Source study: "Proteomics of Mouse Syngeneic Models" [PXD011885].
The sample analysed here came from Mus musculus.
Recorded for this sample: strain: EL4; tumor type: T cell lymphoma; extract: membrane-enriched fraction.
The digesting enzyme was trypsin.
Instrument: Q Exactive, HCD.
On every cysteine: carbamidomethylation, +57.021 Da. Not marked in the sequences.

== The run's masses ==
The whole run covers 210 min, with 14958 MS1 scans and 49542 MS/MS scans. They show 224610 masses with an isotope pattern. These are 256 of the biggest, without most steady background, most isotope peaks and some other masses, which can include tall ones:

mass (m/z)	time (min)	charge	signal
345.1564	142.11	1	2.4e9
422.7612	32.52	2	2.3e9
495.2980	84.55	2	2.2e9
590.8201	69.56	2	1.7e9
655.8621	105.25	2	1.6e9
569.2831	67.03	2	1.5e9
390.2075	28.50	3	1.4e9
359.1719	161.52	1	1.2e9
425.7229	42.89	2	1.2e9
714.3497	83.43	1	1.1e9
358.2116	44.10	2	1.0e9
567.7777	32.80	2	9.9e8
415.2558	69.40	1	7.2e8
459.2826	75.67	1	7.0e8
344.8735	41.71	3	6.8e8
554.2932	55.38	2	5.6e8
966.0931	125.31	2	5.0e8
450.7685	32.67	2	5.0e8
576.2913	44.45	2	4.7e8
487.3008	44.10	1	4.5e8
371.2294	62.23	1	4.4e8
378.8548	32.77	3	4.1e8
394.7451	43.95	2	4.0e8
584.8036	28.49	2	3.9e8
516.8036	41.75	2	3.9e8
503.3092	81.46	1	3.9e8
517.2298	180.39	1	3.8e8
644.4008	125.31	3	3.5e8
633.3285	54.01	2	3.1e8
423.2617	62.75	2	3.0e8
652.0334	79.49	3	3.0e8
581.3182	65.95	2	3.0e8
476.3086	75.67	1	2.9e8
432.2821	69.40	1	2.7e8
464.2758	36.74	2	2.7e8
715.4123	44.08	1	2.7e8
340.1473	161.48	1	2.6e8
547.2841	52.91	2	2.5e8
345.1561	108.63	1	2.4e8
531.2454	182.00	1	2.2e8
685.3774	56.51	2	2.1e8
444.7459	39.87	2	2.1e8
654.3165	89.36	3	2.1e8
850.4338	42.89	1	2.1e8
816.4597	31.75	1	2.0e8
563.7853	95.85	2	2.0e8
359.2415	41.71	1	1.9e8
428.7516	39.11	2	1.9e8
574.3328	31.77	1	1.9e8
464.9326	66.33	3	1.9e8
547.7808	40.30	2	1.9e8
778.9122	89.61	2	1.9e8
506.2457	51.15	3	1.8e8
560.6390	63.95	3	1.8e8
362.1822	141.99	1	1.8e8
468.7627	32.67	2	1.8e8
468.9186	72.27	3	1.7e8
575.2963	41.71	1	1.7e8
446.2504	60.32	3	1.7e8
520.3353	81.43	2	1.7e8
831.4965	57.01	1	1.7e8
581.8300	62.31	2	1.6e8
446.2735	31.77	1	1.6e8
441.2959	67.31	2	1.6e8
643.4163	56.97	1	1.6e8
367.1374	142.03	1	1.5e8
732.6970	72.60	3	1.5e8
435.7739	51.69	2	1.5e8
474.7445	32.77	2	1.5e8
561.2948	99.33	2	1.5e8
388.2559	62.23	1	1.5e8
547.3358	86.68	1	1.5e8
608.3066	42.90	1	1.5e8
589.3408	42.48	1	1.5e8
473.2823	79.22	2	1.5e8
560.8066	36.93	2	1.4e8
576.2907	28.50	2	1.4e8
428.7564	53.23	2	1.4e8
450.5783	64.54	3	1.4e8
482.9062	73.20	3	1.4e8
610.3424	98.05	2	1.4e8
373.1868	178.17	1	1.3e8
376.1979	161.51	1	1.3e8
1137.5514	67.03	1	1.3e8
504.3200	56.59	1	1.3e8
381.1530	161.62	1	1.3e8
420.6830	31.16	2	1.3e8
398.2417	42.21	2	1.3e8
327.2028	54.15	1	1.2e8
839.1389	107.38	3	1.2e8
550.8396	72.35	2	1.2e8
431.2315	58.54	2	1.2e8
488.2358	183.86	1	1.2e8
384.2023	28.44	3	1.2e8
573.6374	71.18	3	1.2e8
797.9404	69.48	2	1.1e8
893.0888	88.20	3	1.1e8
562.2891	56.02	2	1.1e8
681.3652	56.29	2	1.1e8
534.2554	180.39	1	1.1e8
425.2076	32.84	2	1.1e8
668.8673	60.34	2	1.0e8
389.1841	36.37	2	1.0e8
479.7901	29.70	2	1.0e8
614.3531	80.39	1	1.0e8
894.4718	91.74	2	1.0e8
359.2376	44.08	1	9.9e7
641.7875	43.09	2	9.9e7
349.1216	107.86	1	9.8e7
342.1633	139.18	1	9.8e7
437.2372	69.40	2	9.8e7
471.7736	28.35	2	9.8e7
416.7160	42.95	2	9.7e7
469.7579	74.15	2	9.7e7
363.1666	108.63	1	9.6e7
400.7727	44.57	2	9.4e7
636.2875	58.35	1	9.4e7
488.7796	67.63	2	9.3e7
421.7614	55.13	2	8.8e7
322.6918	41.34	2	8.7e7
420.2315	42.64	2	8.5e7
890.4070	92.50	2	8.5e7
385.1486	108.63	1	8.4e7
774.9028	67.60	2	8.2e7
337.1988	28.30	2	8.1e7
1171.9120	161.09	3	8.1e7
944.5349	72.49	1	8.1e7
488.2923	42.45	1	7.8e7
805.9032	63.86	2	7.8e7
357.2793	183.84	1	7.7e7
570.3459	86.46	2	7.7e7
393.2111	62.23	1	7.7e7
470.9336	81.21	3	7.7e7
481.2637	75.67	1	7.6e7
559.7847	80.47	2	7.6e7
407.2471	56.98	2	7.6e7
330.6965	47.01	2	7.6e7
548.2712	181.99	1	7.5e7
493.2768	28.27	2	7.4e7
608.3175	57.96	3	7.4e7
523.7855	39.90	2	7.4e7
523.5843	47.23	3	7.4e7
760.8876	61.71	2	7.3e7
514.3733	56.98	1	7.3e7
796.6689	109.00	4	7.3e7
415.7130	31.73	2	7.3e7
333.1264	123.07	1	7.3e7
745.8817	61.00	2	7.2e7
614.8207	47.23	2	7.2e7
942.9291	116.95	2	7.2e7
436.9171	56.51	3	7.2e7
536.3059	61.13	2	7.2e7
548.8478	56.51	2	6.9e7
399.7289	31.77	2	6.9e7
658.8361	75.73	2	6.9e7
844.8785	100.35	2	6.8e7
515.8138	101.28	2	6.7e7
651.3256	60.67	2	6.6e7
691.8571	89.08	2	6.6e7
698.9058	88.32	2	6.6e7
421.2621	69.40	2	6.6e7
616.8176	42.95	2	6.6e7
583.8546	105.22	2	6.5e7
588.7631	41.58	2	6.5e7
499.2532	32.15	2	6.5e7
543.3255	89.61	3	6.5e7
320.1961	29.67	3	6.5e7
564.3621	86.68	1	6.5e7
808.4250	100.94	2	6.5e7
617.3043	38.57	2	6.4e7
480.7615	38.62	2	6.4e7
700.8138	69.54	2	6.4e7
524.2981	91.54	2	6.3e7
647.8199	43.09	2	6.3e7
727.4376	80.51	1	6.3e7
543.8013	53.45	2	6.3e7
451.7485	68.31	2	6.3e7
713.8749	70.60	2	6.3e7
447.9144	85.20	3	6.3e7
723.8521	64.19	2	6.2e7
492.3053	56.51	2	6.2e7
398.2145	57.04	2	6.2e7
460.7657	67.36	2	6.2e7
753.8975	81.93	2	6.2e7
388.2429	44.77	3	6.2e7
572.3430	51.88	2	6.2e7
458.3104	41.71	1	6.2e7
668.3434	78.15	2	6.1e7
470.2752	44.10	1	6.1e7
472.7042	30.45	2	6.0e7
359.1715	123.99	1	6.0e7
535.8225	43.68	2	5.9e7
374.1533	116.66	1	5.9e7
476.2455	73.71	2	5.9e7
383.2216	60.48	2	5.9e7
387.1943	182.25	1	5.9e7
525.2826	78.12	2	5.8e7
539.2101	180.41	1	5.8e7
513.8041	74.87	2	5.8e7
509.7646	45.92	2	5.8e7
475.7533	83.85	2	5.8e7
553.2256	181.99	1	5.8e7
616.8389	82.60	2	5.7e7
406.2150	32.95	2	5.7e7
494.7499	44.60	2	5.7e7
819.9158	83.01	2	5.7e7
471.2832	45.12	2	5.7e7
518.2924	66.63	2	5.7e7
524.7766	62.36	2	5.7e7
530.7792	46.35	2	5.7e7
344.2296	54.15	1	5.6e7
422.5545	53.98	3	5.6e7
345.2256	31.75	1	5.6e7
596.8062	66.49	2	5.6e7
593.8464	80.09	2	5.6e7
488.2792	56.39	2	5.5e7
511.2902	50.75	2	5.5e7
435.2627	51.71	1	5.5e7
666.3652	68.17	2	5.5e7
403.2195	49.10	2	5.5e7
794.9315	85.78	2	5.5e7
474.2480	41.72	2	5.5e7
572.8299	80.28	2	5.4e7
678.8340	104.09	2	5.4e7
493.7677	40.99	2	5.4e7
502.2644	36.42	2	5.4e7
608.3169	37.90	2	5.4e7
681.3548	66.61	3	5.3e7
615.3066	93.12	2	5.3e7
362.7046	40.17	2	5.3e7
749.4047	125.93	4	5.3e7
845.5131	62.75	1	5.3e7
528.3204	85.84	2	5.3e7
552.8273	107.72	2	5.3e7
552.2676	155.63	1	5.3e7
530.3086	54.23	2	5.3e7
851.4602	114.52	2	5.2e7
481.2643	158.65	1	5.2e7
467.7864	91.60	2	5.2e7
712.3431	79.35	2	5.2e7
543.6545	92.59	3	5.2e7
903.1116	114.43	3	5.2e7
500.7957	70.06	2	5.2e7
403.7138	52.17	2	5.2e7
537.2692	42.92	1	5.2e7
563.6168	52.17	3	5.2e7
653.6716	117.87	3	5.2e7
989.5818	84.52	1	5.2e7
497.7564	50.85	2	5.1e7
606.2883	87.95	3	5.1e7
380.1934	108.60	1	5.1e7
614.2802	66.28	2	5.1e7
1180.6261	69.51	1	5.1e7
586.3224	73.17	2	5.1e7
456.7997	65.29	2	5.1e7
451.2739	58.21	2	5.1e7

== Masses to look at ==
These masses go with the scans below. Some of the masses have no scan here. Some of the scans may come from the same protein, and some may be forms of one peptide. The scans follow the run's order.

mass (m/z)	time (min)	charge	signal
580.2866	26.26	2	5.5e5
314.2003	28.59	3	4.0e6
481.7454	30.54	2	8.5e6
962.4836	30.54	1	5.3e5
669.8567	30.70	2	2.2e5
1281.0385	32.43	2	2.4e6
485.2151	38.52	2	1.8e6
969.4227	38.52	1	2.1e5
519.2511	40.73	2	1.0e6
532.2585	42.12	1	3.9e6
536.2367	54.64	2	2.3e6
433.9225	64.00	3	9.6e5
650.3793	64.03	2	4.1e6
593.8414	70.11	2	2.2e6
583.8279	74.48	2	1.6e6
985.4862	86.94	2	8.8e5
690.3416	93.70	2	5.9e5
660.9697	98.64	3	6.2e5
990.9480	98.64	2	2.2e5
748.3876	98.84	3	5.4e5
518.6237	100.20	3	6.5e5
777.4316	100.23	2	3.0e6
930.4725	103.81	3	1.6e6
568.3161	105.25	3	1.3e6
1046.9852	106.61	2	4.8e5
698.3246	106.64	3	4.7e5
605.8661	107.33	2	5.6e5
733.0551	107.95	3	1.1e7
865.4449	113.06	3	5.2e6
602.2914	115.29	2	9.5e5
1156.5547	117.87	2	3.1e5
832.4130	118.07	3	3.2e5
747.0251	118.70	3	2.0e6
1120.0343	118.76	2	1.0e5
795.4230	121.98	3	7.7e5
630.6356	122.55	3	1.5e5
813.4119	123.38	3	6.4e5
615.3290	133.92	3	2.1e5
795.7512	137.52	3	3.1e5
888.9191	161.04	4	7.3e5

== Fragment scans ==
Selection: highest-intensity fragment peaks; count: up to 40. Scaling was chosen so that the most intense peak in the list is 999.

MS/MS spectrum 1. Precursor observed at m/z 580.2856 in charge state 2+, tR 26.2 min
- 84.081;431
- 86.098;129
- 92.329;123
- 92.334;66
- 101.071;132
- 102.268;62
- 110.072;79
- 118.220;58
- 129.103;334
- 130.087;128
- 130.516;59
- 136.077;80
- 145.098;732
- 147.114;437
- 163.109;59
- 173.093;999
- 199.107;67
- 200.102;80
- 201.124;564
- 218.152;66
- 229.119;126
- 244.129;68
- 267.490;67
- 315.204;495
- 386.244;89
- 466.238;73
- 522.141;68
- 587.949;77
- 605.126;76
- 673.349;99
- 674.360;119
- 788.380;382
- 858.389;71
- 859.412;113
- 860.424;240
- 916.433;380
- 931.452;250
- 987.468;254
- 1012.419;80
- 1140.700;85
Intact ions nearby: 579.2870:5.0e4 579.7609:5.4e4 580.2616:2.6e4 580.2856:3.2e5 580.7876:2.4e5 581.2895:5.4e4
Explained peaks: {"84.081": "Imm-K-NH3", "129.103": "y1-H2O", "130.087": "y1-NH3", "145.098": "a2", "147.114": "y1", "173.093": "b2", "200.102": "int. AAG", "201.124": "y2-NH3", "218.152": "y2", "244.129": "b3", "315.204": "y3", "386.244": "y4", "673.349": "y7", "788.380": "y8", "859.412": "y9", "916.433": "y10", "987.468": "y11"}
Matches:
- TAAGADGTEAPAK (confident)
Protein: Spliceosome RNA helicase Ddx39b (Ddx39b, Q9Z1N5)

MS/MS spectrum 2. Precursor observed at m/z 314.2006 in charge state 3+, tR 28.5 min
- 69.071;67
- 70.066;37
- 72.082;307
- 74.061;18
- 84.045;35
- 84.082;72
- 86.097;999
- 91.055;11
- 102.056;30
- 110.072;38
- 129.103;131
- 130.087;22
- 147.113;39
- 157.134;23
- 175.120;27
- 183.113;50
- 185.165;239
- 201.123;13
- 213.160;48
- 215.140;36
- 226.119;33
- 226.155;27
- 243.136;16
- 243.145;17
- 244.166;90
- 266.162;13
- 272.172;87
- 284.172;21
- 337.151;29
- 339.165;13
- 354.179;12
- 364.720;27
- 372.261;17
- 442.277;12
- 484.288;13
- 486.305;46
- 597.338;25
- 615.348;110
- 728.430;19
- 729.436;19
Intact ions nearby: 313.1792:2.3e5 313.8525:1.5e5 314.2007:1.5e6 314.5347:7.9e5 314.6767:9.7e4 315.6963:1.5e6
Explained peaks: {"70.066": "Imm-P", "72.082": "Imm-V", "74.061": "y1 2+", "84.045": "Imm-E-H2O", "84.082": "Imm-K-NH3", "86.097": "Imm-L/I", "102.056": "Imm-E", "129.103": "y1-H2O", "130.087": "y1-NH3", "147.113": "y1", "185.165": "a2", "213.160": "b2", "215.140": "int. IE-CO", "226.155": "y2-H2O", "243.136": "int. IE", "243.145": "int. NK", "244.166": "y2", "364.720": "y6 2+", "372.261": "y3", "486.305": "y4", "597.338": "y5-H2O", "615.348": "y5", "728.430": "y6"}
Matches:
- IVIENKPK (confident)
Protein: DNA topoisomerase 2-alpha (Top2a, Q01320)

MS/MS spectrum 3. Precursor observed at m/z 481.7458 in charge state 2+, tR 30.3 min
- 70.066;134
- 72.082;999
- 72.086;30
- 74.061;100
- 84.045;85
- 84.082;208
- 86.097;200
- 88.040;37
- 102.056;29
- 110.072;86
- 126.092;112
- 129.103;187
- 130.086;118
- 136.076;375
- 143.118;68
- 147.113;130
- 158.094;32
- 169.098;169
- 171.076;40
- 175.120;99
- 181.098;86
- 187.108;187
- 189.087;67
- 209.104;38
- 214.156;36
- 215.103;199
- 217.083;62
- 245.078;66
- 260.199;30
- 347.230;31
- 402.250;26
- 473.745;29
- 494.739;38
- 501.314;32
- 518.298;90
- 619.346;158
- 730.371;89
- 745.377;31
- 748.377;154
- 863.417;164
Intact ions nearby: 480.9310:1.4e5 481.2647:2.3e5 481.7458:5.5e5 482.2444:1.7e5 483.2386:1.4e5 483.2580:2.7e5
Explained peaks: {"72.082": "Imm-V", "74.061": "Imm-T", "84.045": "Imm-E-H2O", "84.082": "Imm-K-NH3", "86.097": "Imm-L/I", "88.040": "Imm-D", "102.056": "Imm-E", "129.103": "y1-H2O", "130.086": "y1-NH3", "147.113": "y1", "187.108": "a2", "215.103": "b2", "217.083": "int. DE-CO", "245.078": "int. DE", "260.199": "y2", "347.230": "y3", "518.298": "y5", "619.346": "y6", "730.371": "y7-H2O", "748.377": "y7", "863.417": "y8"}
Matches:
- VDETGNSLK (confident)
Protein: DNA topoisomerase 2-alpha (Top2a, Q01320)

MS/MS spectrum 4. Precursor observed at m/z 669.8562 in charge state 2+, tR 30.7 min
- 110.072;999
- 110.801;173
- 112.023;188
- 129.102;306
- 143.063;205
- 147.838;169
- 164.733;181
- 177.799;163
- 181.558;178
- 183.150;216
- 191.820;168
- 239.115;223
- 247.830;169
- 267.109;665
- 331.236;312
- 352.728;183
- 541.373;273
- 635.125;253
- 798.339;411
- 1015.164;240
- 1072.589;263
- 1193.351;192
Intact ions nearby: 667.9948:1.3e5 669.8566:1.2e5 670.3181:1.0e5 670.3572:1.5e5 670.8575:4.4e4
Explained peaks: {"110.072": "Imm-H", "129.102": "y1-H2O", "239.115": "a2", "267.109": "b2", "331.236": "y3", "541.373": "y5", "798.339": "b7", "1072.589": "y10"}
Matches:
- HEQTSSQPIIAK (probable)
Protein: Mitogen-activated protein kinase kinase kinase 4 (Map3k4, O08648)

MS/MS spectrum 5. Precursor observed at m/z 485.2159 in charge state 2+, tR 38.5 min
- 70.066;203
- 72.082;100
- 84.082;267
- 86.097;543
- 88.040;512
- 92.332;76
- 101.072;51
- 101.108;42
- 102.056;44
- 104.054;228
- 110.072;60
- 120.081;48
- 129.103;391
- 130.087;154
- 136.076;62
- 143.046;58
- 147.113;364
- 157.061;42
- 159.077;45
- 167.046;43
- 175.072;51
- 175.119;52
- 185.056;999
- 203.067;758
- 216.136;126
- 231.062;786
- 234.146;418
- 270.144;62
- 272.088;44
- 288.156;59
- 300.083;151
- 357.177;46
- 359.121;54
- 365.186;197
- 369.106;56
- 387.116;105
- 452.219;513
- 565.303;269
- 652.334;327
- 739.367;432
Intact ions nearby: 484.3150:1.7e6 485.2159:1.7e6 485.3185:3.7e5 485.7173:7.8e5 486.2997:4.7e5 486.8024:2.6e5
Explained peaks: {"84.082": "Imm-K-NH3", "86.097": "Imm-L/I", "88.040": "a1", "101.108": "Imm-K", "104.054": "Imm-M", "129.103": "y1-H2O", "130.087": "y1-NH3", "147.113": "y1", "157.061": "int. SS-H2O", "175.072": "int. SS", "203.067": "a2", "216.136": "y2-H2O", "231.062": "b2", "234.146": "y2", "270.144": "int. SSL-H2O", "288.156": "int. SSL", "300.083": "b3-H2O", "365.186": "y3", "387.116": "b4-H2O", "452.219": "y4", "565.303": "y5", "652.334": "y6", "739.367": "y7"}
Matches:
- DDSSLSMSK (confident)
Protein: Oxysterol-binding protein-related protein 8 (Osbpl8, B9EJ86)

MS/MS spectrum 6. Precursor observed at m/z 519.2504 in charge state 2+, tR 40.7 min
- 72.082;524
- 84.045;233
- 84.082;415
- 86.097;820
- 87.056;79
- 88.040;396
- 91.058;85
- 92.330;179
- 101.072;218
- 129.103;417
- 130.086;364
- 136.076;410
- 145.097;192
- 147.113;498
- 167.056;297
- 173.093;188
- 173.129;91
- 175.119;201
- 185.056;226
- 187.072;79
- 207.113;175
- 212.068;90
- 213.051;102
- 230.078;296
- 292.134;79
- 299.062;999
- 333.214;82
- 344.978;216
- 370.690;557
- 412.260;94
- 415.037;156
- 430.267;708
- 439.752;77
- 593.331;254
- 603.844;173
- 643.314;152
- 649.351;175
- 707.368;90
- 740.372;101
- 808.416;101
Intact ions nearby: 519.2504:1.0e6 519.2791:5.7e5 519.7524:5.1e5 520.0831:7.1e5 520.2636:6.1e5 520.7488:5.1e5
Explained peaks: {"72.082": "Imm-V", "84.082": "Imm-K-NH3", "87.056": "Imm-N", "88.040": "a1", "129.103": "y1-H2O", "130.086": "y1-NH3", "136.076": "Imm-Y", "147.113": "y1", "212.068": "b2-H2O", "213.051": "b2-NH3", "230.078": "b2", "333.214": "y3", "412.260": "y4-H2O", "430.267": "y4", "593.331": "y5", "707.368": "y6", "808.416": "y7"}
Matches:
- DNTNYPSVK (confident)
Protein: G-protein coupled receptor 171 (Gpr171, Q8BG55)

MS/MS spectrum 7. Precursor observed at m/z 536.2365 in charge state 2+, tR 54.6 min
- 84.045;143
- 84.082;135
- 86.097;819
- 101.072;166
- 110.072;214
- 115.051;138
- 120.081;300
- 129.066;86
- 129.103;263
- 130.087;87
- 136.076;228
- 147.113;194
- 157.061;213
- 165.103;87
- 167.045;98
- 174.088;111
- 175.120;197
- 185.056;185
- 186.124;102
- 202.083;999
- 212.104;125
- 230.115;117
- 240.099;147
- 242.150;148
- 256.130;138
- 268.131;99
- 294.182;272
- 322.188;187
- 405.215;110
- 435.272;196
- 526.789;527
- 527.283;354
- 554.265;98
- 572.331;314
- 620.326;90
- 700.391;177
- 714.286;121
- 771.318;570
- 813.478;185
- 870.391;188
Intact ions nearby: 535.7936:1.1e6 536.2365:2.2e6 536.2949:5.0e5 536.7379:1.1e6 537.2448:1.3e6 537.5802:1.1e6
Explained peaks: {"84.045": "Imm-E-H2O", "84.082": "Imm-K-NH3", "120.081": "Imm-F", "129.103": "y1-H2O", "130.087": "y1-NH3", "147.113": "y1", "174.088": "a2", "185.056": "b2-NH3", "202.083": "b2", "294.182": "y2", "405.215": "y3-H2O", "554.265": "y4", "771.318": "y6", "870.391": "y7"}
Matches:
- SNVGCMEFK (confident)
Protein: G-protein coupled receptor 171 (Gpr171, Q8BG55)

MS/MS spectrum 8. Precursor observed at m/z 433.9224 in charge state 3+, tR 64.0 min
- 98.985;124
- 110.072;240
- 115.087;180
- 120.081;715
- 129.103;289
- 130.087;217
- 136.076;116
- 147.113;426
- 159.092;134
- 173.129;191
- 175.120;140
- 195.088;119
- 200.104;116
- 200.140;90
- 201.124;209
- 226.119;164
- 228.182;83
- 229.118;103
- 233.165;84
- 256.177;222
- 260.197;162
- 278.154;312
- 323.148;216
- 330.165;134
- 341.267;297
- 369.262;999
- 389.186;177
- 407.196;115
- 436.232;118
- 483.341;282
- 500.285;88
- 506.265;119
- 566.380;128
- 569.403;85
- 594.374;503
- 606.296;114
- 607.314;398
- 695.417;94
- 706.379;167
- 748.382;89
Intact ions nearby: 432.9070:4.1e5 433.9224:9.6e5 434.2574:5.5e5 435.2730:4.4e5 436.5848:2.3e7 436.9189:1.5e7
Explained peaks: {"129.103": "y1-H2O", "130.087": "y1-NH3", "147.113": "y1", "173.129": "int. VT-CO", "201.124": "int. VT", "226.119": "int. PQ", "228.182": "a2", "229.118": "int. VE", "256.177": "b2", "278.154": "y2", "330.165": "int. TVE", "341.267": "a3", "369.262": "b3", "389.186": "y3-H2O", "407.196": "y3", "506.265": "y4", "566.380": "a5", "594.374": "b5", "607.314": "y5", "706.379": "y6"}
Matches:
- RVIPQVTVEMK (confident)
Protein: DNA topoisomerase 2-alpha (Top2a, Q01320)

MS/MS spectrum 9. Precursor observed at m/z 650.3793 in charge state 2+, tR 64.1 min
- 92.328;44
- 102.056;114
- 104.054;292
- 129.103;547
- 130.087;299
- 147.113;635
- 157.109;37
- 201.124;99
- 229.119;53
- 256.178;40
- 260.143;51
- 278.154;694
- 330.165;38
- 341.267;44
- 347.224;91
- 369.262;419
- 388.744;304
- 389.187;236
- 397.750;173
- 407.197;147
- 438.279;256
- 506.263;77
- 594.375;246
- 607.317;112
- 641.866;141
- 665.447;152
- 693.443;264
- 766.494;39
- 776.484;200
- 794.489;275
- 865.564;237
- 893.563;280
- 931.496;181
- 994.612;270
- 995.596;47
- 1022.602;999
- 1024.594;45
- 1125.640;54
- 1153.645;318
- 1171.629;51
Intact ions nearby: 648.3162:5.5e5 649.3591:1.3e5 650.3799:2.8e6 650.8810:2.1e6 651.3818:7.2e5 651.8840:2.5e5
The same neutral mass as scan 8, at another charge and at about the same time. Recurring here: that scan's b2, b3, b5, y1, y2, y3, y4 and y5.
Explained peaks: {"102.056": "Imm-E", "104.054": "Imm-M", "129.103": "y1-H2O", "130.087": "y1-NH3", "147.113": "y1", "201.124": "int. VT", "229.119": "int. VE", "256.178": "b2", "260.143": "y2-H2O", "278.154": "y2", "330.165": "int. TVE", "341.267": "a3", "347.224": "b6 2+", "369.262": "b3", "388.744": "b7-H2O 2+", "389.187": "y3-H2O", "397.750": "b7 2+", "407.197": "y3", "438.279": "b8-H2O 2+", "506.263": "y4", "594.375": "b5", "607.317": "y5", "641.866": "precursor-NH3 2+", "665.447": "a6", "693.443": "b6", "766.494": "a7", "776.484": "b7-H2O", "794.489": "b7", "865.564": "a8", "893.563": "b8", "931.496": "y8", "994.612": "a9", "1022.602": "b9", "1125.640": "y10-H2O", "1153.645": "b10"}
Matches:
- RVIPQVTVEMK (confident)
Protein: DNA topoisomerase 2-alpha (Top2a, Q01320)

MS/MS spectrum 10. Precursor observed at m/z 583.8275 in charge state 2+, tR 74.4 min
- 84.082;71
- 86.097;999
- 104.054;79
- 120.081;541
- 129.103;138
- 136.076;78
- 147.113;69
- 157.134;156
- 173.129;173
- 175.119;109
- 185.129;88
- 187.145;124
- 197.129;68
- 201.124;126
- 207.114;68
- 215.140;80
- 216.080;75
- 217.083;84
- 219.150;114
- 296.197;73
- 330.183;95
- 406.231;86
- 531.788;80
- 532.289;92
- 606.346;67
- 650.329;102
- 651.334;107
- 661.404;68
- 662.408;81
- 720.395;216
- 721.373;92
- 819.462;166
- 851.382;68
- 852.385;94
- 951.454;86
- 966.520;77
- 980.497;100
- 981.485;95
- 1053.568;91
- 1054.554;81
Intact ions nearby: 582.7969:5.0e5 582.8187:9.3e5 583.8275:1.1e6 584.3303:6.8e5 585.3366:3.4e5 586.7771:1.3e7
Explained peaks: {"84.082": "Imm-K-NH3", "86.097": "Imm-L/I", "120.081": "Imm-F", "129.103": "y1-H2O", "147.113": "y1", "157.134": "int. IA-CO", "173.129": "a2", "185.129": "int. IA", "201.124": "b2", "330.183": "b3-H2O", "406.231": "y4", "606.346": "y6", "720.395": "y7", "819.462": "y8", "966.520": "y9", "1053.568": "y10"}
Matches:
- ISFVNSIATSK (confident)
Protein: DNA topoisomerase 2-alpha (Top2a, Q01320)

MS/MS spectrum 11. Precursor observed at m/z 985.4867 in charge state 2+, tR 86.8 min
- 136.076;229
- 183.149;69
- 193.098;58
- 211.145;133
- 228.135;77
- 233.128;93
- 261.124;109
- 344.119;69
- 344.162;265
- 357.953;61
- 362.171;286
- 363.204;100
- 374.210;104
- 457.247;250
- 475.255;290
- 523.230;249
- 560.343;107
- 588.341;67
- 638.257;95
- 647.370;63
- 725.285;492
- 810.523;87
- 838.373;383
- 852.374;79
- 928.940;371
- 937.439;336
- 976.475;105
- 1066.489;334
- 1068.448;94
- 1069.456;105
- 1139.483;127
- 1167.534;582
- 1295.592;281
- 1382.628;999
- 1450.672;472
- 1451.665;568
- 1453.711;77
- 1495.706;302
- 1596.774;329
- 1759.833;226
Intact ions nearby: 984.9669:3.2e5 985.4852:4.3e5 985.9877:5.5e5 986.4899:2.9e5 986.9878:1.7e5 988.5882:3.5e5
Explained peaks: {"136.076": "Imm-Y", "183.149": "a2", "211.145": "b2", "233.128": "int. PY-CO", "261.124": "int. PY", "344.162": "int. PYT-H2O", "362.171": "int. PYT", "363.204": "y3", "374.210": "b3", "457.247": "b4-H2O", "475.255": "b4", "523.230": "y4", "560.343": "a5", "588.341": "b5", "638.257": "y5", "725.285": "y6", "838.373": "y7", "928.940": "y16 2+", "937.439": "y8", "976.475": "precursor-H2O 2+", "1066.489": "y9", "1167.534": "y10", "1295.592": "y11", "1382.628": "y12", "1495.706": "y13", "1596.774": "y14", "1759.833": "y15"}
Matches:
- IPYTLSQTEVISDCSTR (confident)
Protein: G-protein coupled receptor 171 (Gpr171, Q8BG55)

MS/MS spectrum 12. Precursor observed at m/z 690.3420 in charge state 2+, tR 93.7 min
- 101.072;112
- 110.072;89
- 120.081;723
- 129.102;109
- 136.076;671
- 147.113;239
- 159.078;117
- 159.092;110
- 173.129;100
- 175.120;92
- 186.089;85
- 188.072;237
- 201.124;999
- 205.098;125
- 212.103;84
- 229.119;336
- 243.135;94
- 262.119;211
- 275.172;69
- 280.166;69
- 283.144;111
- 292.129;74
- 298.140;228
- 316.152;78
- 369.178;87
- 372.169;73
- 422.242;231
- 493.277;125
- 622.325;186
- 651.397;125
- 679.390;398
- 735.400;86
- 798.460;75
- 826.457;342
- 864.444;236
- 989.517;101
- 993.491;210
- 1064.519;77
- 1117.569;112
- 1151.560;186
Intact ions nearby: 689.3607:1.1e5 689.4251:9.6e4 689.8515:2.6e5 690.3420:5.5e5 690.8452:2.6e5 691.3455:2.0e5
Explained peaks: {"101.072": "Imm-Q", "120.081": "Imm-F", "129.102": "y1-H2O", "147.113": "y1", "159.078": "int. SA", "201.124": "a2", "229.119": "b2", "243.135": "int. EL", "275.172": "y2", "298.140": "b3-H2O", "316.152": "b3", "369.178": "b4-H2O", "422.242": "y3", "493.277": "y4", "622.325": "y5", "735.400": "y6", "864.444": "y7", "993.491": "y8", "1064.519": "y9", "1151.560": "y10"}
Matches:
- DLSAEELEAFQK (confident)
Protein: Large ribosomal subunit protein uL11m (Mrpl11, Q9CQF0)

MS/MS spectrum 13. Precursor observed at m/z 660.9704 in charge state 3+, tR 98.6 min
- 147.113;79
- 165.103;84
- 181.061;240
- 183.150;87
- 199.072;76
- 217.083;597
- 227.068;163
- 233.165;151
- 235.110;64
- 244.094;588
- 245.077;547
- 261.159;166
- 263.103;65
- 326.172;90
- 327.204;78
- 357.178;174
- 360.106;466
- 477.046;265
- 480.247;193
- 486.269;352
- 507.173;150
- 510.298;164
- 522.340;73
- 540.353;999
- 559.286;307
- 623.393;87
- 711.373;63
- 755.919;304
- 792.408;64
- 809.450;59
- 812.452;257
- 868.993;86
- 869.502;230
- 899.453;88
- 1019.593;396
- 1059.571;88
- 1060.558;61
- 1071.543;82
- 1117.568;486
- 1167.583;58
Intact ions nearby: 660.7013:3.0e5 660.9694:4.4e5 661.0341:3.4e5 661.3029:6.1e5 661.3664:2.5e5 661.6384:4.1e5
Explained peaks: {"147.113": "y1", "217.083": "a2", "227.068": "b2-H2O", "233.165": "int. FL-CO", "235.110": "int. DF-CO", "245.077": "b2", "261.159": "int. FL", "263.103": "int. DF", "326.172": "int. PLD", "360.106": "b3", "507.173": "int. DEDF", "510.298": "y10-H3PO4 2+", "540.353": "y5", "559.286": "y10 2+", "623.393": "y6-H3PO4", "792.408": "y7", "809.450": "y8-H3PO4", "1019.593": "y10-H3PO4", "1117.568": "y10"}
Matches:
- DEDEDFLPLDAT(+79.97)PPKAK (confident)
Protein: DNA topoisomerase 2-alpha (Top2a, Q01320)

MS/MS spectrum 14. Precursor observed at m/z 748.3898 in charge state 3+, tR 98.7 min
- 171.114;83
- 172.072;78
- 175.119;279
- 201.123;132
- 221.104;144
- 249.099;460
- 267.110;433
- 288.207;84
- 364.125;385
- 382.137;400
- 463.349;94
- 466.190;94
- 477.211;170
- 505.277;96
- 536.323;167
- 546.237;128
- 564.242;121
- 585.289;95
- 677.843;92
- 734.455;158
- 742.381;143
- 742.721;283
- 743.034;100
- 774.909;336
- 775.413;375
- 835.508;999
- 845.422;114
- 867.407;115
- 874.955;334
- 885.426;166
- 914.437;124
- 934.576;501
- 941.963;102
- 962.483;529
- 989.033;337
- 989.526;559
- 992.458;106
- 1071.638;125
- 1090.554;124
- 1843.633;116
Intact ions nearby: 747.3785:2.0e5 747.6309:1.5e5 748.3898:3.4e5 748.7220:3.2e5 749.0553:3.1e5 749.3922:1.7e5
Explained peaks: {"171.114": "int. GL", "175.119": "y1", "201.123": "int. LS", "249.099": "b2-H2O", "267.110": "b2", "288.207": "y2", "364.125": "b3-H2O", "382.137": "b3", "477.211": "b4-H2O", "536.323": "y9 2+", "564.242": "b5-H2O", "734.455": "y6", "742.381": "precursor-H2O 3+", "742.721": "precursor-H2O 3+ isotope", "774.909": "y14 2+", "775.413": "y14 2+ isotope", "835.508": "y7", "874.955": "y16 2+", "934.576": "y8", "989.033": "y18 2+", "989.526": "y18 2+ isotope", "1071.638": "y9"}
Matches:
- EHDLSISSDSTHVTLYGLLR (probable)
Protein: Oxysterol-binding protein-related protein 8 (Osbpl8, B9EJ86)

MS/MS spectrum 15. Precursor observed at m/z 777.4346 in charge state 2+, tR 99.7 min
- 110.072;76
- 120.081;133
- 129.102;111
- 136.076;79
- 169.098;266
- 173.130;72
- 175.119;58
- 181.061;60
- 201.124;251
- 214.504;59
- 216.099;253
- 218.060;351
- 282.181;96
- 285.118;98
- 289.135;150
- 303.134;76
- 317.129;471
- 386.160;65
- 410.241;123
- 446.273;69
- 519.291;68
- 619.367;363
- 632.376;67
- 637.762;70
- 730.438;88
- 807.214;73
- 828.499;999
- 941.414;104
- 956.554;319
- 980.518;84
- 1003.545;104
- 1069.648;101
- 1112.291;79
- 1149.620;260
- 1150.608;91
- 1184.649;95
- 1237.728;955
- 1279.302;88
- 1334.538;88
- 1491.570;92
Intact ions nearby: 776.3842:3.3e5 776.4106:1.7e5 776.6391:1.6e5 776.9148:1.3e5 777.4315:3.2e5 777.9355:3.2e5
Explained peaks: {"169.098": "int. PA", "173.130": "int. LS-CO", "175.119": "y1", "201.124": "int. LS", "218.060": "b2", "282.181": "int. PAI", "289.135": "a3", "317.129": "b3", "410.241": "int. PAIQ", "519.291": "y5", "619.367": "y12 2+", "632.376": "y6", "828.499": "y8", "956.554": "y9", "1069.648": "y10", "1237.728": "y12"}
Matches:
- CGVPAIQPVLSGLSR (confident)
Protein: Chymotrypsinogen A (P00766, Bos taurus), a common contaminant

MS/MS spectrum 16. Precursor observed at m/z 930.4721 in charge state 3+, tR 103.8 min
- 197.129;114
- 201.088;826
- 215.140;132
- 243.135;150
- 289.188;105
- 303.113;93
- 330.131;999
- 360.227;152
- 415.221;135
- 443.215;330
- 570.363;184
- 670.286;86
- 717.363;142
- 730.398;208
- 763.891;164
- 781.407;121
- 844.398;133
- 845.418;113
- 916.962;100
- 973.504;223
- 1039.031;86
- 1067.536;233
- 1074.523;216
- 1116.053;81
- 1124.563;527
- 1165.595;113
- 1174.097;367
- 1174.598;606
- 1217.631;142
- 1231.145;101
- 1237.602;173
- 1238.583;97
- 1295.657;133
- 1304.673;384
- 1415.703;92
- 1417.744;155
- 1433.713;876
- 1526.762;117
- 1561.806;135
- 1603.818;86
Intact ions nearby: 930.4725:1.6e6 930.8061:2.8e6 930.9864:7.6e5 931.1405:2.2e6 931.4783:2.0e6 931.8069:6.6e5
Explained peaks: {"197.129": "int. PV", "201.088": "b2", "215.140": "int. EI-CO", "243.135": "int. EI", "289.188": "y3", "303.113": "int. NGM", "330.131": "b3", "360.227": "y4", "415.221": "a4", "443.215": "b4", "570.363": "y6", "717.363": "y13 2+", "730.398": "y7", "781.407": "y14 2+", "844.398": "b8", "845.418": "y8", "916.962": "y17 2+", "973.504": "y18 2+", "1039.031": "y19 2+", "1067.536": "y20 2+", "1074.523": "y10", "1116.053": "y21-NH3 2+", "1124.563": "y21 2+", "1165.595": "y22-NH3 2+", "1174.097": "y22 2+", "1174.598": "y22 2+ isotope", "1237.602": "y11", "1415.703": "y13-H2O", "1433.713": "y13", "1561.806": "y14"}
Matches:
- AEEIVNGMIEAAKPVYTQDCPLAAAK (confident)
Protein: Alanine--tRNA ligase, cytoplasmic (Aars1, Q8BGQ7)

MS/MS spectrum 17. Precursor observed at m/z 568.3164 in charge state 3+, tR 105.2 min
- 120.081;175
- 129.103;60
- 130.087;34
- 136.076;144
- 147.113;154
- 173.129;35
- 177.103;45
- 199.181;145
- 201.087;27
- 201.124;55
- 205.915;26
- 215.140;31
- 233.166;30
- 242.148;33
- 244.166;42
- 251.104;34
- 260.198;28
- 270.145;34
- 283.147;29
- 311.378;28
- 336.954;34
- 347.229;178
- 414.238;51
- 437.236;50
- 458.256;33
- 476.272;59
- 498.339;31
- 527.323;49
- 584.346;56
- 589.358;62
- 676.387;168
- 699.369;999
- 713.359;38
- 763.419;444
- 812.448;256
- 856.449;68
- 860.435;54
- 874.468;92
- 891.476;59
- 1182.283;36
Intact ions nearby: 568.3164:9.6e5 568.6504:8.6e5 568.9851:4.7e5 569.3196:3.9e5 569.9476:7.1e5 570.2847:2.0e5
Explained peaks: {"129.103": "y1-H2O", "130.087": "y1-NH3", "147.113": "y1", "173.129": "int. SI-CO", "201.124": "int. SI", "242.148": "int. IQ", "260.198": "y2", "347.229": "y3", "414.238": "b4", "437.236": "y8-H2O 2+", "458.256": "y4-H2O", "476.272": "y4", "527.323": "b5", "584.346": "b6", "589.358": "y5", "676.387": "y6", "699.369": "b7", "713.359": "b14-H2O 2+", "763.419": "y7", "812.448": "b8", "874.468": "y8-NH3", "891.476": "y8"}
Matches:
- KGIDLGDIQSSIESIK (confident)
Protein: Oxysterol-binding protein-related protein 8 (Osbpl8, B9EJ86)

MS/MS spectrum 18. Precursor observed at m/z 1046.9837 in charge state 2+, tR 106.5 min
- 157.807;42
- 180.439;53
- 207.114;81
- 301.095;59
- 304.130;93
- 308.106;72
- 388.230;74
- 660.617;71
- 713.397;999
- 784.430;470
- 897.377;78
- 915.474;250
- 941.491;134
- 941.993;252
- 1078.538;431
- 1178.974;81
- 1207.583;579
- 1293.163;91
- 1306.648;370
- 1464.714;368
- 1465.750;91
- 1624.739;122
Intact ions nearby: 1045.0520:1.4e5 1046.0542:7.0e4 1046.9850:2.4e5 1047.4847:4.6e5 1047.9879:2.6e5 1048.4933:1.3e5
Explained peaks: {"207.114": "a2", "304.130": "b3-H2O", "308.106": "int. FC", "388.230": "y3", "713.397": "y6", "784.430": "y7", "915.474": "y8", "1078.538": "y9", "1207.583": "y10", "1306.648": "y11", "1464.714": "y13", "1624.739": "y14"}
Matches:
- AYSFCGTVEYMAPEVVNR (confident)
Protein: Ribosomal protein S6 kinase alpha-3 (Rps6ka3, P18654) (or a close relative)

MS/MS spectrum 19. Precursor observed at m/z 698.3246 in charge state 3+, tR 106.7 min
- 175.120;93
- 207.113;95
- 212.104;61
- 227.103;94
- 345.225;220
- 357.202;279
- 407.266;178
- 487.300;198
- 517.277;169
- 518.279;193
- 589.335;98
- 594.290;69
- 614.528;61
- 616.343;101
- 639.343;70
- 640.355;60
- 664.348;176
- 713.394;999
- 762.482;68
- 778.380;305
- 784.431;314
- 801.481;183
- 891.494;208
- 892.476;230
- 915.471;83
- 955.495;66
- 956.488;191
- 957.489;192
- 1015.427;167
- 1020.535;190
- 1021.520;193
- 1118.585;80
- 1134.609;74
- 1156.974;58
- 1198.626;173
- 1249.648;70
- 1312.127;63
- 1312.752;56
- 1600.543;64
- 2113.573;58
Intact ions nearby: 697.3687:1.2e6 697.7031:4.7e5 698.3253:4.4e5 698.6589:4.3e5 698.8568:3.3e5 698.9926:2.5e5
The same neutral mass as scan 18, in a different charge state and at about the same time. Recurring here: scan 18's y6, y7 and y8.
Explained peaks: {"175.120": "y1", "207.113": "a2", "357.202": "y6 2+", "487.300": "y4", "616.343": "y5", "713.394": "y6", "784.431": "y7", "915.471": "y8", "1015.427": "b9"}
Matches:
- AYSFCGTVEYMAPEVVNR (probable)
Protein: Ribosomal protein S6 kinase alpha-3 (Rps6ka3, P18654) (or a close relative)

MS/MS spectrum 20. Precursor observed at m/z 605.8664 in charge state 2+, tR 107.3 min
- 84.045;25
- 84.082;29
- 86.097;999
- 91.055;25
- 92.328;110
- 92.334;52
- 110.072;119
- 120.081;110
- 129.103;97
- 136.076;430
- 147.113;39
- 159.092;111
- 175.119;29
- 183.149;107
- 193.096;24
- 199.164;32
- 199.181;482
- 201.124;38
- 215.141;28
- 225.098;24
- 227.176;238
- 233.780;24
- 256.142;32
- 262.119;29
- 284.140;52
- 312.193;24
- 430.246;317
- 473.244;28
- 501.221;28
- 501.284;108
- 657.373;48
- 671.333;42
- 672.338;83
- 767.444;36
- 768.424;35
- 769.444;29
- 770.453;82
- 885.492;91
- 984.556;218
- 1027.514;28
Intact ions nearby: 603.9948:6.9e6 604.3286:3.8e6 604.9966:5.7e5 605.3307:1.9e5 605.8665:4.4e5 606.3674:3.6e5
Explained peaks: {"84.082": "Imm-K-NH3", "86.097": "Imm-L/I", "129.103": "y1-H2O", "147.113": "y1", "159.092": "Imm-W", "199.181": "a2", "227.176": "b2", "284.140": "int. PW", "430.246": "y3", "501.284": "y4", "657.373": "y6", "770.453": "y7", "885.492": "y8", "984.556": "y9"}
Matches:
- IIVDLGVAPWK (confident)
Protein: G-protein coupled receptor 171 (Gpr171, Q8BG55)

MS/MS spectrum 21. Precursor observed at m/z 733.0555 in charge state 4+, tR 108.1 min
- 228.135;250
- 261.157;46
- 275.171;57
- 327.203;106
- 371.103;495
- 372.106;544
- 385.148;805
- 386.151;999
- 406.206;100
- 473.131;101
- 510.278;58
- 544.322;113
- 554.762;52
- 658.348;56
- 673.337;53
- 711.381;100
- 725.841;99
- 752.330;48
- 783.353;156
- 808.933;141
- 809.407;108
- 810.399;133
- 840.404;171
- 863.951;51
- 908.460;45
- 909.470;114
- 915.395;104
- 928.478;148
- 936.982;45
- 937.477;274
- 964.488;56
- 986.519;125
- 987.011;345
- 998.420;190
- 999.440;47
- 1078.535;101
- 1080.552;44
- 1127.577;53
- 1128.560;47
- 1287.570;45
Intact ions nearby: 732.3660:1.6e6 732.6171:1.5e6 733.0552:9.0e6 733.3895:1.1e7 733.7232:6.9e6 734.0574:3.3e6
Explained peaks: none made
Matches: unassigned

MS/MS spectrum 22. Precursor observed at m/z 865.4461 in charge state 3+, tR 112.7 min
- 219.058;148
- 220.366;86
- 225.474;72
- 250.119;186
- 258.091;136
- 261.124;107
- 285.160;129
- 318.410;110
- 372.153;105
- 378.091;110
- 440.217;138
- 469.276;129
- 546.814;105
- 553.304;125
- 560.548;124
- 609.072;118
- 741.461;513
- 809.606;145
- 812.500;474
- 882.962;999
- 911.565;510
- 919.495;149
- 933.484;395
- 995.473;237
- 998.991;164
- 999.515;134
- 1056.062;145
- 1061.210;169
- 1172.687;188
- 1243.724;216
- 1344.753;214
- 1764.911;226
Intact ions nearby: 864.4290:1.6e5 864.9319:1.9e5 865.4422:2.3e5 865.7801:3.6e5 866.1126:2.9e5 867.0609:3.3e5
Explained peaks: {"258.091": "int. PC", "372.153": "b4", "741.461": "y6", "812.500": "y7", "882.962": "y15 2+", "911.565": "y8", "933.484": "y16 2+", "998.991": "y17 2+", "1172.687": "y10", "1243.724": "y11", "1344.753": "y12", "1764.911": "y15"}
Matches:
- AENGLLMTPCYTANFVAPEVLKR (probable)
Protein: Ribosomal protein S6 kinase alpha-3 (Rps6ka3, P18654) (or a close relative)

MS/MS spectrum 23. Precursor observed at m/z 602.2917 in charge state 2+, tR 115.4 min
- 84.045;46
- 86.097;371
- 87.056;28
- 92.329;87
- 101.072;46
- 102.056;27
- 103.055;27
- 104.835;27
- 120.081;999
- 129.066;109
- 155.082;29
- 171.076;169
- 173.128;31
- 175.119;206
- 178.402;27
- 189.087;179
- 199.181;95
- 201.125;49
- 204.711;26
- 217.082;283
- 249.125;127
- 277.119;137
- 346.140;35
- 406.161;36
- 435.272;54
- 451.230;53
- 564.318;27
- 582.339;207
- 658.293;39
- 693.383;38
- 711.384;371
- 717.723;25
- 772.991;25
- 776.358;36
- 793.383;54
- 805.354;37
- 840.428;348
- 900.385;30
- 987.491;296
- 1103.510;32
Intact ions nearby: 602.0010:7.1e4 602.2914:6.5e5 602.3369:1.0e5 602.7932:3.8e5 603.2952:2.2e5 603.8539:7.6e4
Explained peaks: {"84.045": "Imm-E-H2O", "86.097": "Imm-L/I", "102.056": "Imm-E", "120.081": "Imm-F", "175.119": "y1", "189.087": "a2", "217.082": "b2", "249.125": "int. FE-CO", "277.119": "int. FE", "346.140": "b3-H2O", "406.161": "int. FEE", "435.272": "y3", "582.339": "y4", "711.384": "y5", "840.428": "y6", "987.491": "y7"}
Matches:
- TDFEEFFLR (confident)
Protein: Ubiquinol-cytochrome c reductase complex assembly factor 1 (Uqcc1, Q9CWU6)

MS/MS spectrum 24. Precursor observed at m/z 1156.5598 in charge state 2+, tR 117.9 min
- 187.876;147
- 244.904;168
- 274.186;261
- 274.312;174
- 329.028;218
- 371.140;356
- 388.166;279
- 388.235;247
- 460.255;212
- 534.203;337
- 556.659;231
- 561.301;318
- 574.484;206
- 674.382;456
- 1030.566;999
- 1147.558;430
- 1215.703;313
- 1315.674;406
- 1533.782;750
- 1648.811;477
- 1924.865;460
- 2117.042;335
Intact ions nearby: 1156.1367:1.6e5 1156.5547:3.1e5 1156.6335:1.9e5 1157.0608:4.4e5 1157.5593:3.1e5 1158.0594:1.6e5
Explained peaks: {"274.186": "y2", "371.140": "b3-NH3", "388.166": "b3", "460.255": "y4", "534.203": "b4-NH3", "561.301": "y5", "674.382": "y6", "1147.558": "precursor-H2O 2+", "1315.674": "y12", "1533.782": "y14", "1648.811": "y15"}
Matches:
- QMQYLDSMNGEDLLLTGEVR (probable)
Protein: Ubiquinol-cytochrome c reductase complex assembly factor 1 (Uqcc1, Q9CWU6)

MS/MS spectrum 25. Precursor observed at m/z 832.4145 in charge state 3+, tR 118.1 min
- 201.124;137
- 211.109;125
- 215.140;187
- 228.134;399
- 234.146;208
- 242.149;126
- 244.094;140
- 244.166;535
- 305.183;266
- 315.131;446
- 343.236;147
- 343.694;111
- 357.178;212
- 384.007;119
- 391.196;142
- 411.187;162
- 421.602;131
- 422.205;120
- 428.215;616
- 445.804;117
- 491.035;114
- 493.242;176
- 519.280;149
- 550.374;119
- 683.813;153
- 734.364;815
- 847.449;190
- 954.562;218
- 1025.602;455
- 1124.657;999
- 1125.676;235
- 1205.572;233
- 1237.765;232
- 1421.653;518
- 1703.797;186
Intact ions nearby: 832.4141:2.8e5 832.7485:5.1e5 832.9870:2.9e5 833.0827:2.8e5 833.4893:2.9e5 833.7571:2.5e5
Explained peaks: {"215.140": "a2", "234.146": "y2", "305.183": "y3", "519.280": "y5", "734.364": "y7", "847.449": "y8", "1205.572": "y11", "1421.653": "y13", "1703.797": "y16-NH3"}
Matches:
- EIQSAFVSVLSENDELSQDVASK (probable)
Protein: Proteasome adapter and scaffold protein ECM29 (Ecpas, Q6PDI5)

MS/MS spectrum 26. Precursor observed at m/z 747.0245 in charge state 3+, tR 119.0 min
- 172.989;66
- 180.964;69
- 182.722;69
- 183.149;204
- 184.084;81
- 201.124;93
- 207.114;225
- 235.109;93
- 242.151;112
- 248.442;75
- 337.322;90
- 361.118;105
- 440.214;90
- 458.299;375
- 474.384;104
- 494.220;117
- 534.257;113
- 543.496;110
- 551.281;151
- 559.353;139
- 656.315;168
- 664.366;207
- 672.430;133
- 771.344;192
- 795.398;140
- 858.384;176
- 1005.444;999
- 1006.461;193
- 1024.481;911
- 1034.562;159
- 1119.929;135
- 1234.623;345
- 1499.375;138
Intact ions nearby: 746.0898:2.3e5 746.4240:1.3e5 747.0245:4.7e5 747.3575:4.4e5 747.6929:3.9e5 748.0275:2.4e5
Explained peaks: {"207.114": "a2", "235.109": "b2", "242.151": "int. IQ", "361.118": "int. NDM", "440.214": "int. DPLN", "494.220": "b8-H2O 2+", "534.257": "y4-NH3", "551.281": "y4", "656.315": "b11-H2O 2+", "664.366": "y5", "795.398": "y6", "1005.444": "b8", "1006.461": "y8-H2O", "1024.481": "y8", "1234.623": "y10"}
Matches:
- FSDTRPWDPLNDMIQFEK (probable)
Protein: Oxysterol-binding protein-related protein 8 (Osbpl8, B9EJ86)

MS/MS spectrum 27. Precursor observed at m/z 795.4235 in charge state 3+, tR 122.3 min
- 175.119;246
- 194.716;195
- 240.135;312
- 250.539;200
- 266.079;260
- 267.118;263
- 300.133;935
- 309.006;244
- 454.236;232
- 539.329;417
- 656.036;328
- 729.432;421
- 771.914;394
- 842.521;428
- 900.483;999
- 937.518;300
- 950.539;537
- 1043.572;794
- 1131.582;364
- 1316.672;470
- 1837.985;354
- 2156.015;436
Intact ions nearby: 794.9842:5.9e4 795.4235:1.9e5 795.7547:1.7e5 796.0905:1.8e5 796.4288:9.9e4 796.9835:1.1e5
Explained peaks: {"300.133": "b3", "729.432": "y6", "771.914": "y13 2+", "842.521": "y7", "900.483": "y16 2+", "1131.582": "y9", "1316.672": "y11"}
Matches:
- NGQWVGTVLLNACEIIERPSK (probable)
Protein: Oxysterol-binding protein-related protein 8 (Osbpl8, B9EJ86)

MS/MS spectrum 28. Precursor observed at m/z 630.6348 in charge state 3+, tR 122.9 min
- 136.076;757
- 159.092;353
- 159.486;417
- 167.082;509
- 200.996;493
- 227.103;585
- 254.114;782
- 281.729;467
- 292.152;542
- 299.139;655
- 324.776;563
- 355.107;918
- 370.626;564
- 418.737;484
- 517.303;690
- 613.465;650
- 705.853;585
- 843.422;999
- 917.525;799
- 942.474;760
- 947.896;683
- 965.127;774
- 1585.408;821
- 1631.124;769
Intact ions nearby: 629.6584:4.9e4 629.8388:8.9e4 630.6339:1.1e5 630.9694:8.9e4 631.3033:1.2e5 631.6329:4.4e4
Explained peaks: {"136.076": "Imm-Y", "517.303": "y4", "843.422": "y6"}
Matches:
- QMPSFPEMVYYIQEK (possible)
Protein: Proteasome adapter and scaffold protein ECM29 (Ecpas, Q6PDI5), if the peptide is right

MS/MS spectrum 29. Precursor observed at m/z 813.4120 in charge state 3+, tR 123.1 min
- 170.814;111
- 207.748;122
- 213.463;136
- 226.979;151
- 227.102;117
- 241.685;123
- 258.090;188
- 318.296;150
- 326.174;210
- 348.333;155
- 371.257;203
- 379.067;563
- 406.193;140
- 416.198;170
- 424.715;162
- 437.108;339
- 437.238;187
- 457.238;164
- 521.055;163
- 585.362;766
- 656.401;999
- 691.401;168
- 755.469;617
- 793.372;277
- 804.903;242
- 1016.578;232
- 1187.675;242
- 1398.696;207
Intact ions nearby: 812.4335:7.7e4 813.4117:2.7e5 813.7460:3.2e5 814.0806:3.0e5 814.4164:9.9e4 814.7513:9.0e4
Against scan 22, the neutral mass is about 156.10 Da lighter. Moved by the same mass, divided by the ion's charge: that scan's y6 to 585.362 (y5 here), y7 to 656.401 (y6 here), y8 to 755.469 (y7 here), y10 to 1016.578 (y9 here), y15 2+ to 804.903 (y14 2+ here).
Explained peaks: {"326.174": "int. PEV", "585.362": "y5", "656.401": "y6", "755.469": "y7", "804.903": "y14 2+", "1016.578": "y9"}
Matches:
- AENGLLMTPCYTANFVAPEVLK (possible)
Protein: Ribosomal protein S6 kinase alpha-3 (Rps6ka3, P18654) (or a close relative), if the peptide is right

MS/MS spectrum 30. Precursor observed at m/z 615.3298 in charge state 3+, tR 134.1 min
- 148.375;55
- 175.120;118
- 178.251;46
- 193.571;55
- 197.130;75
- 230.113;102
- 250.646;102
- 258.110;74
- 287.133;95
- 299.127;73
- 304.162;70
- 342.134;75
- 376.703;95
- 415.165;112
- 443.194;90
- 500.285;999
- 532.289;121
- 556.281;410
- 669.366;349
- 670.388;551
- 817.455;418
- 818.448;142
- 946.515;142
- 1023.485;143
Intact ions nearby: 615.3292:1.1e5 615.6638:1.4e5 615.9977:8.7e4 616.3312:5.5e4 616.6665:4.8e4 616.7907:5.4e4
Explained peaks: {"175.120": "y1", "197.130": "int. PV", "230.113": "int. TQ", "250.646": "y4 2+", "258.110": "int. QE", "287.133": "y2-NH3", "304.162": "y2", "443.194": "b4", "500.285": "y4", "556.281": "b5", "669.366": "b6", "670.388": "y6", "817.455": "y7", "946.515": "y8"}
Matches:
- M(+15.99)ALE(-18.01)LLTQEFGIPVER (probable)
Protein: Alanine--tRNA ligase, cytoplasmic (Aars1, Q8BGQ7)

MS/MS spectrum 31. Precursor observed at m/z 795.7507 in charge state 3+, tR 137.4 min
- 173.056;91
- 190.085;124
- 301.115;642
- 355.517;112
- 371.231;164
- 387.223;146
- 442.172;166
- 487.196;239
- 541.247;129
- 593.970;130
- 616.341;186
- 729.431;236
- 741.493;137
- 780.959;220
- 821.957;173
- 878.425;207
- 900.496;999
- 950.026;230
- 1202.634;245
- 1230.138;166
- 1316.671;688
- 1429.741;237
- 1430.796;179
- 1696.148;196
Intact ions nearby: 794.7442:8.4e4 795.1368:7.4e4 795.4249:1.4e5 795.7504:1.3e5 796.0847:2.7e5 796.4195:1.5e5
Against scan 27, the neutral mass is about 0.98 Da heavier. Recurring here: scan 27's y6, y11 and y16 2+. Moved by the same mass: scan 27's b3 to 301.115.
Explained peaks: {"173.056": "b2", "301.115": "b3", "371.231": "int. GTVL", "487.196": "b4", "616.341": "y5", "729.431": "y6", "900.496": "y16 2+", "950.026": "y17 2+", "1202.634": "y10", "1316.671": "y11", "1429.741": "y12"}
Matches:
- N(+0.98)GQWVGTVLLNACEIIERPSK (probable)
Protein: Oxysterol-binding protein-related protein 8 (Osbpl8, B9EJ86)

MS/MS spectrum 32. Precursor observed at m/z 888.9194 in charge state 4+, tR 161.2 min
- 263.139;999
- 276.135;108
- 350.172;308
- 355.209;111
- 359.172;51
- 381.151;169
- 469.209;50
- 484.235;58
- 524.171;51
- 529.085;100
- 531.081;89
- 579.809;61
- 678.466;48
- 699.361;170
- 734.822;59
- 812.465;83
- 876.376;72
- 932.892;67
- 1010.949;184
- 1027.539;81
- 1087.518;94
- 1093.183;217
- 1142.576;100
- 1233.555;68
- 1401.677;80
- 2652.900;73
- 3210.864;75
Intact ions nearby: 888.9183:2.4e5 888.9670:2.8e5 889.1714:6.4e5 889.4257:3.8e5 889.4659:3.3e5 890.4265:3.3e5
Explained peaks: none made
Matches: unknown

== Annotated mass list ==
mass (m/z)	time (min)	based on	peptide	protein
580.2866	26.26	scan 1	TAAGADGTEAPAK	Ddx39b
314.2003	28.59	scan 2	IVIENKPK	Top2a
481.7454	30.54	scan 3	VDETGNSLK	Top2a
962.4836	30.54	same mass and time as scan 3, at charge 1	VDETGNSLK	Top2a
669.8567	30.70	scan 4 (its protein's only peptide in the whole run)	HEQTSSQPIIAK	Map3k4 (rests on one peptide)
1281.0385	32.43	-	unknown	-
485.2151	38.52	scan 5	DDSSLSMSK	Osbpl8
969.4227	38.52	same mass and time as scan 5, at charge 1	DDSSLSMSK	Osbpl8
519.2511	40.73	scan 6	DNTNYPSVK	Gpr171
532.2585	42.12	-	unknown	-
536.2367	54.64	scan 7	SNVGCMEFK	Gpr171
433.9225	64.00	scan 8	RVIPQVTVEMK	Top2a
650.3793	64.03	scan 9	RVIPQVTVEMK	Top2a
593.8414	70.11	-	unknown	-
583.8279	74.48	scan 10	ISFVNSIATSK	Top2a
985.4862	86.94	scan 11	IPYTLSQTEVISDCSTR	Gpr171
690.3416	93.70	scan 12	DLSAEELEAFQK	Mrpl11
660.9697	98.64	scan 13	DEDEDFLPLDAT(+79.97)PPKAK	Top2a
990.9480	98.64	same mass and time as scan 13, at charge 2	DEDEDFLPLDAT(+79.97)PPKAK	Top2a
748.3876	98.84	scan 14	EHDLSISSDSTHVTLYGLLR	Osbpl8
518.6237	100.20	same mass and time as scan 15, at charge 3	CGVPAIQPVLSGLSR	Chymotrypsinogen A (P00766) of Bos taurus, a contaminant
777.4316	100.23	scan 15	CGVPAIQPVLSGLSR	Chymotrypsinogen A (P00766) of Bos taurus, a contaminant
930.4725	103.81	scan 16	AEEIVNGMIEAAKPVYTQDCPLAAAK	Aars1
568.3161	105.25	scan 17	KGIDLGDIQSSIESIK	Osbpl8
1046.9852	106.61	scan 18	AYSFCGTVEYMAPEVVNR	Rps6ka3 (or a close relative)
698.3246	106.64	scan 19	AYSFCGTVEYMAPEVVNR	Rps6ka3 (or a close relative)
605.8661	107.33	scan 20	IIVDLGVAPWK	Gpr171
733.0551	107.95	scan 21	unknown	-
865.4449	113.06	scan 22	AENGLLMTPCYTANFVAPEVLKR	Rps6ka3 (or a close relative)
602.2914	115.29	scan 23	TDFEEFFLR	Uqcc1
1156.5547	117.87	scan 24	QMQYLDSMNGEDLLLTGEVR	Uqcc1
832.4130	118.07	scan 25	EIQSAFVSVLSENDELSQDVASK	Ecpas
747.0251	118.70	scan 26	FSDTRPWDPLNDMIQFEK	Osbpl8
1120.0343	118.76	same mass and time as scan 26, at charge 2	FSDTRPWDPLNDMIQFEK	Osbpl8
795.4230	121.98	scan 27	NGQWVGTVLLNACEIIERPSK	Osbpl8
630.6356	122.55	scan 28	QMPSFPEMVYYIQEK (uncertain)	Ecpas, if the peptide is right
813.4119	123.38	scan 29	AENGLLMTPCYTANFVAPEVLK (uncertain)	Rps6ka3 (or a close relative), if the peptide is right
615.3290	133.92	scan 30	M(+15.99)ALE(-18.01)LLTQEFGIPVER	Aars1
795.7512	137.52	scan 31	N(+0.98)GQWVGTVLLNACEIIERPSK	Osbpl8
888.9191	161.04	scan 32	unknown	-

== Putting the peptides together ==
- Scans 2, 3, 8, 9, 10 and 13: 5 peptides of DNA topoisomerase 2-alpha (Top2a, Q01320). These scans cover residues 278-286, 310-320, 1062-1069, 1216-1226 and 1339-1355 of its 1528 residues.
- Scans 5, 14, 17, 26, 27 and 31: 5 peptides of Oxysterol-binding protein-related protein 8 (Osbpl8, B9EJ86). These scans cover residues 86-94, 184-204, 280-299, 745-762 and 823-838 of its 889 residues.
- Scans 6, 7, 11 and 20: 4 peptides of G-protein coupled receptor 171 (Gpr171, Q8BG55). These scans cover residues 71-81, 161-169, 211-219 and 244-260 of its 319 residues.
- Scans 16 and 30: 2 peptides of Alanine--tRNA ligase, cytoplasmic (Aars1, Q8BGQ7). These scans cover residues 117-132 and 652-677 of its 968 residues.
- Scans 18, 19 and 22: 2 peptides of Ribosomal protein S6 kinase alpha-3 (Rps6ka3, P18654). These scans cover residues 225-242 and 570-592 of its 740 residues. Each could also come from a close relative. Scan 29 may belong here too.
- Scans 23 and 24: 2 peptides of Ubiquinol-cytochrome c reductase complex assembly factor 1 (Uqcc1, Q9CWU6). These scans cover residues 124-132 and 251-270 of its 295 residues.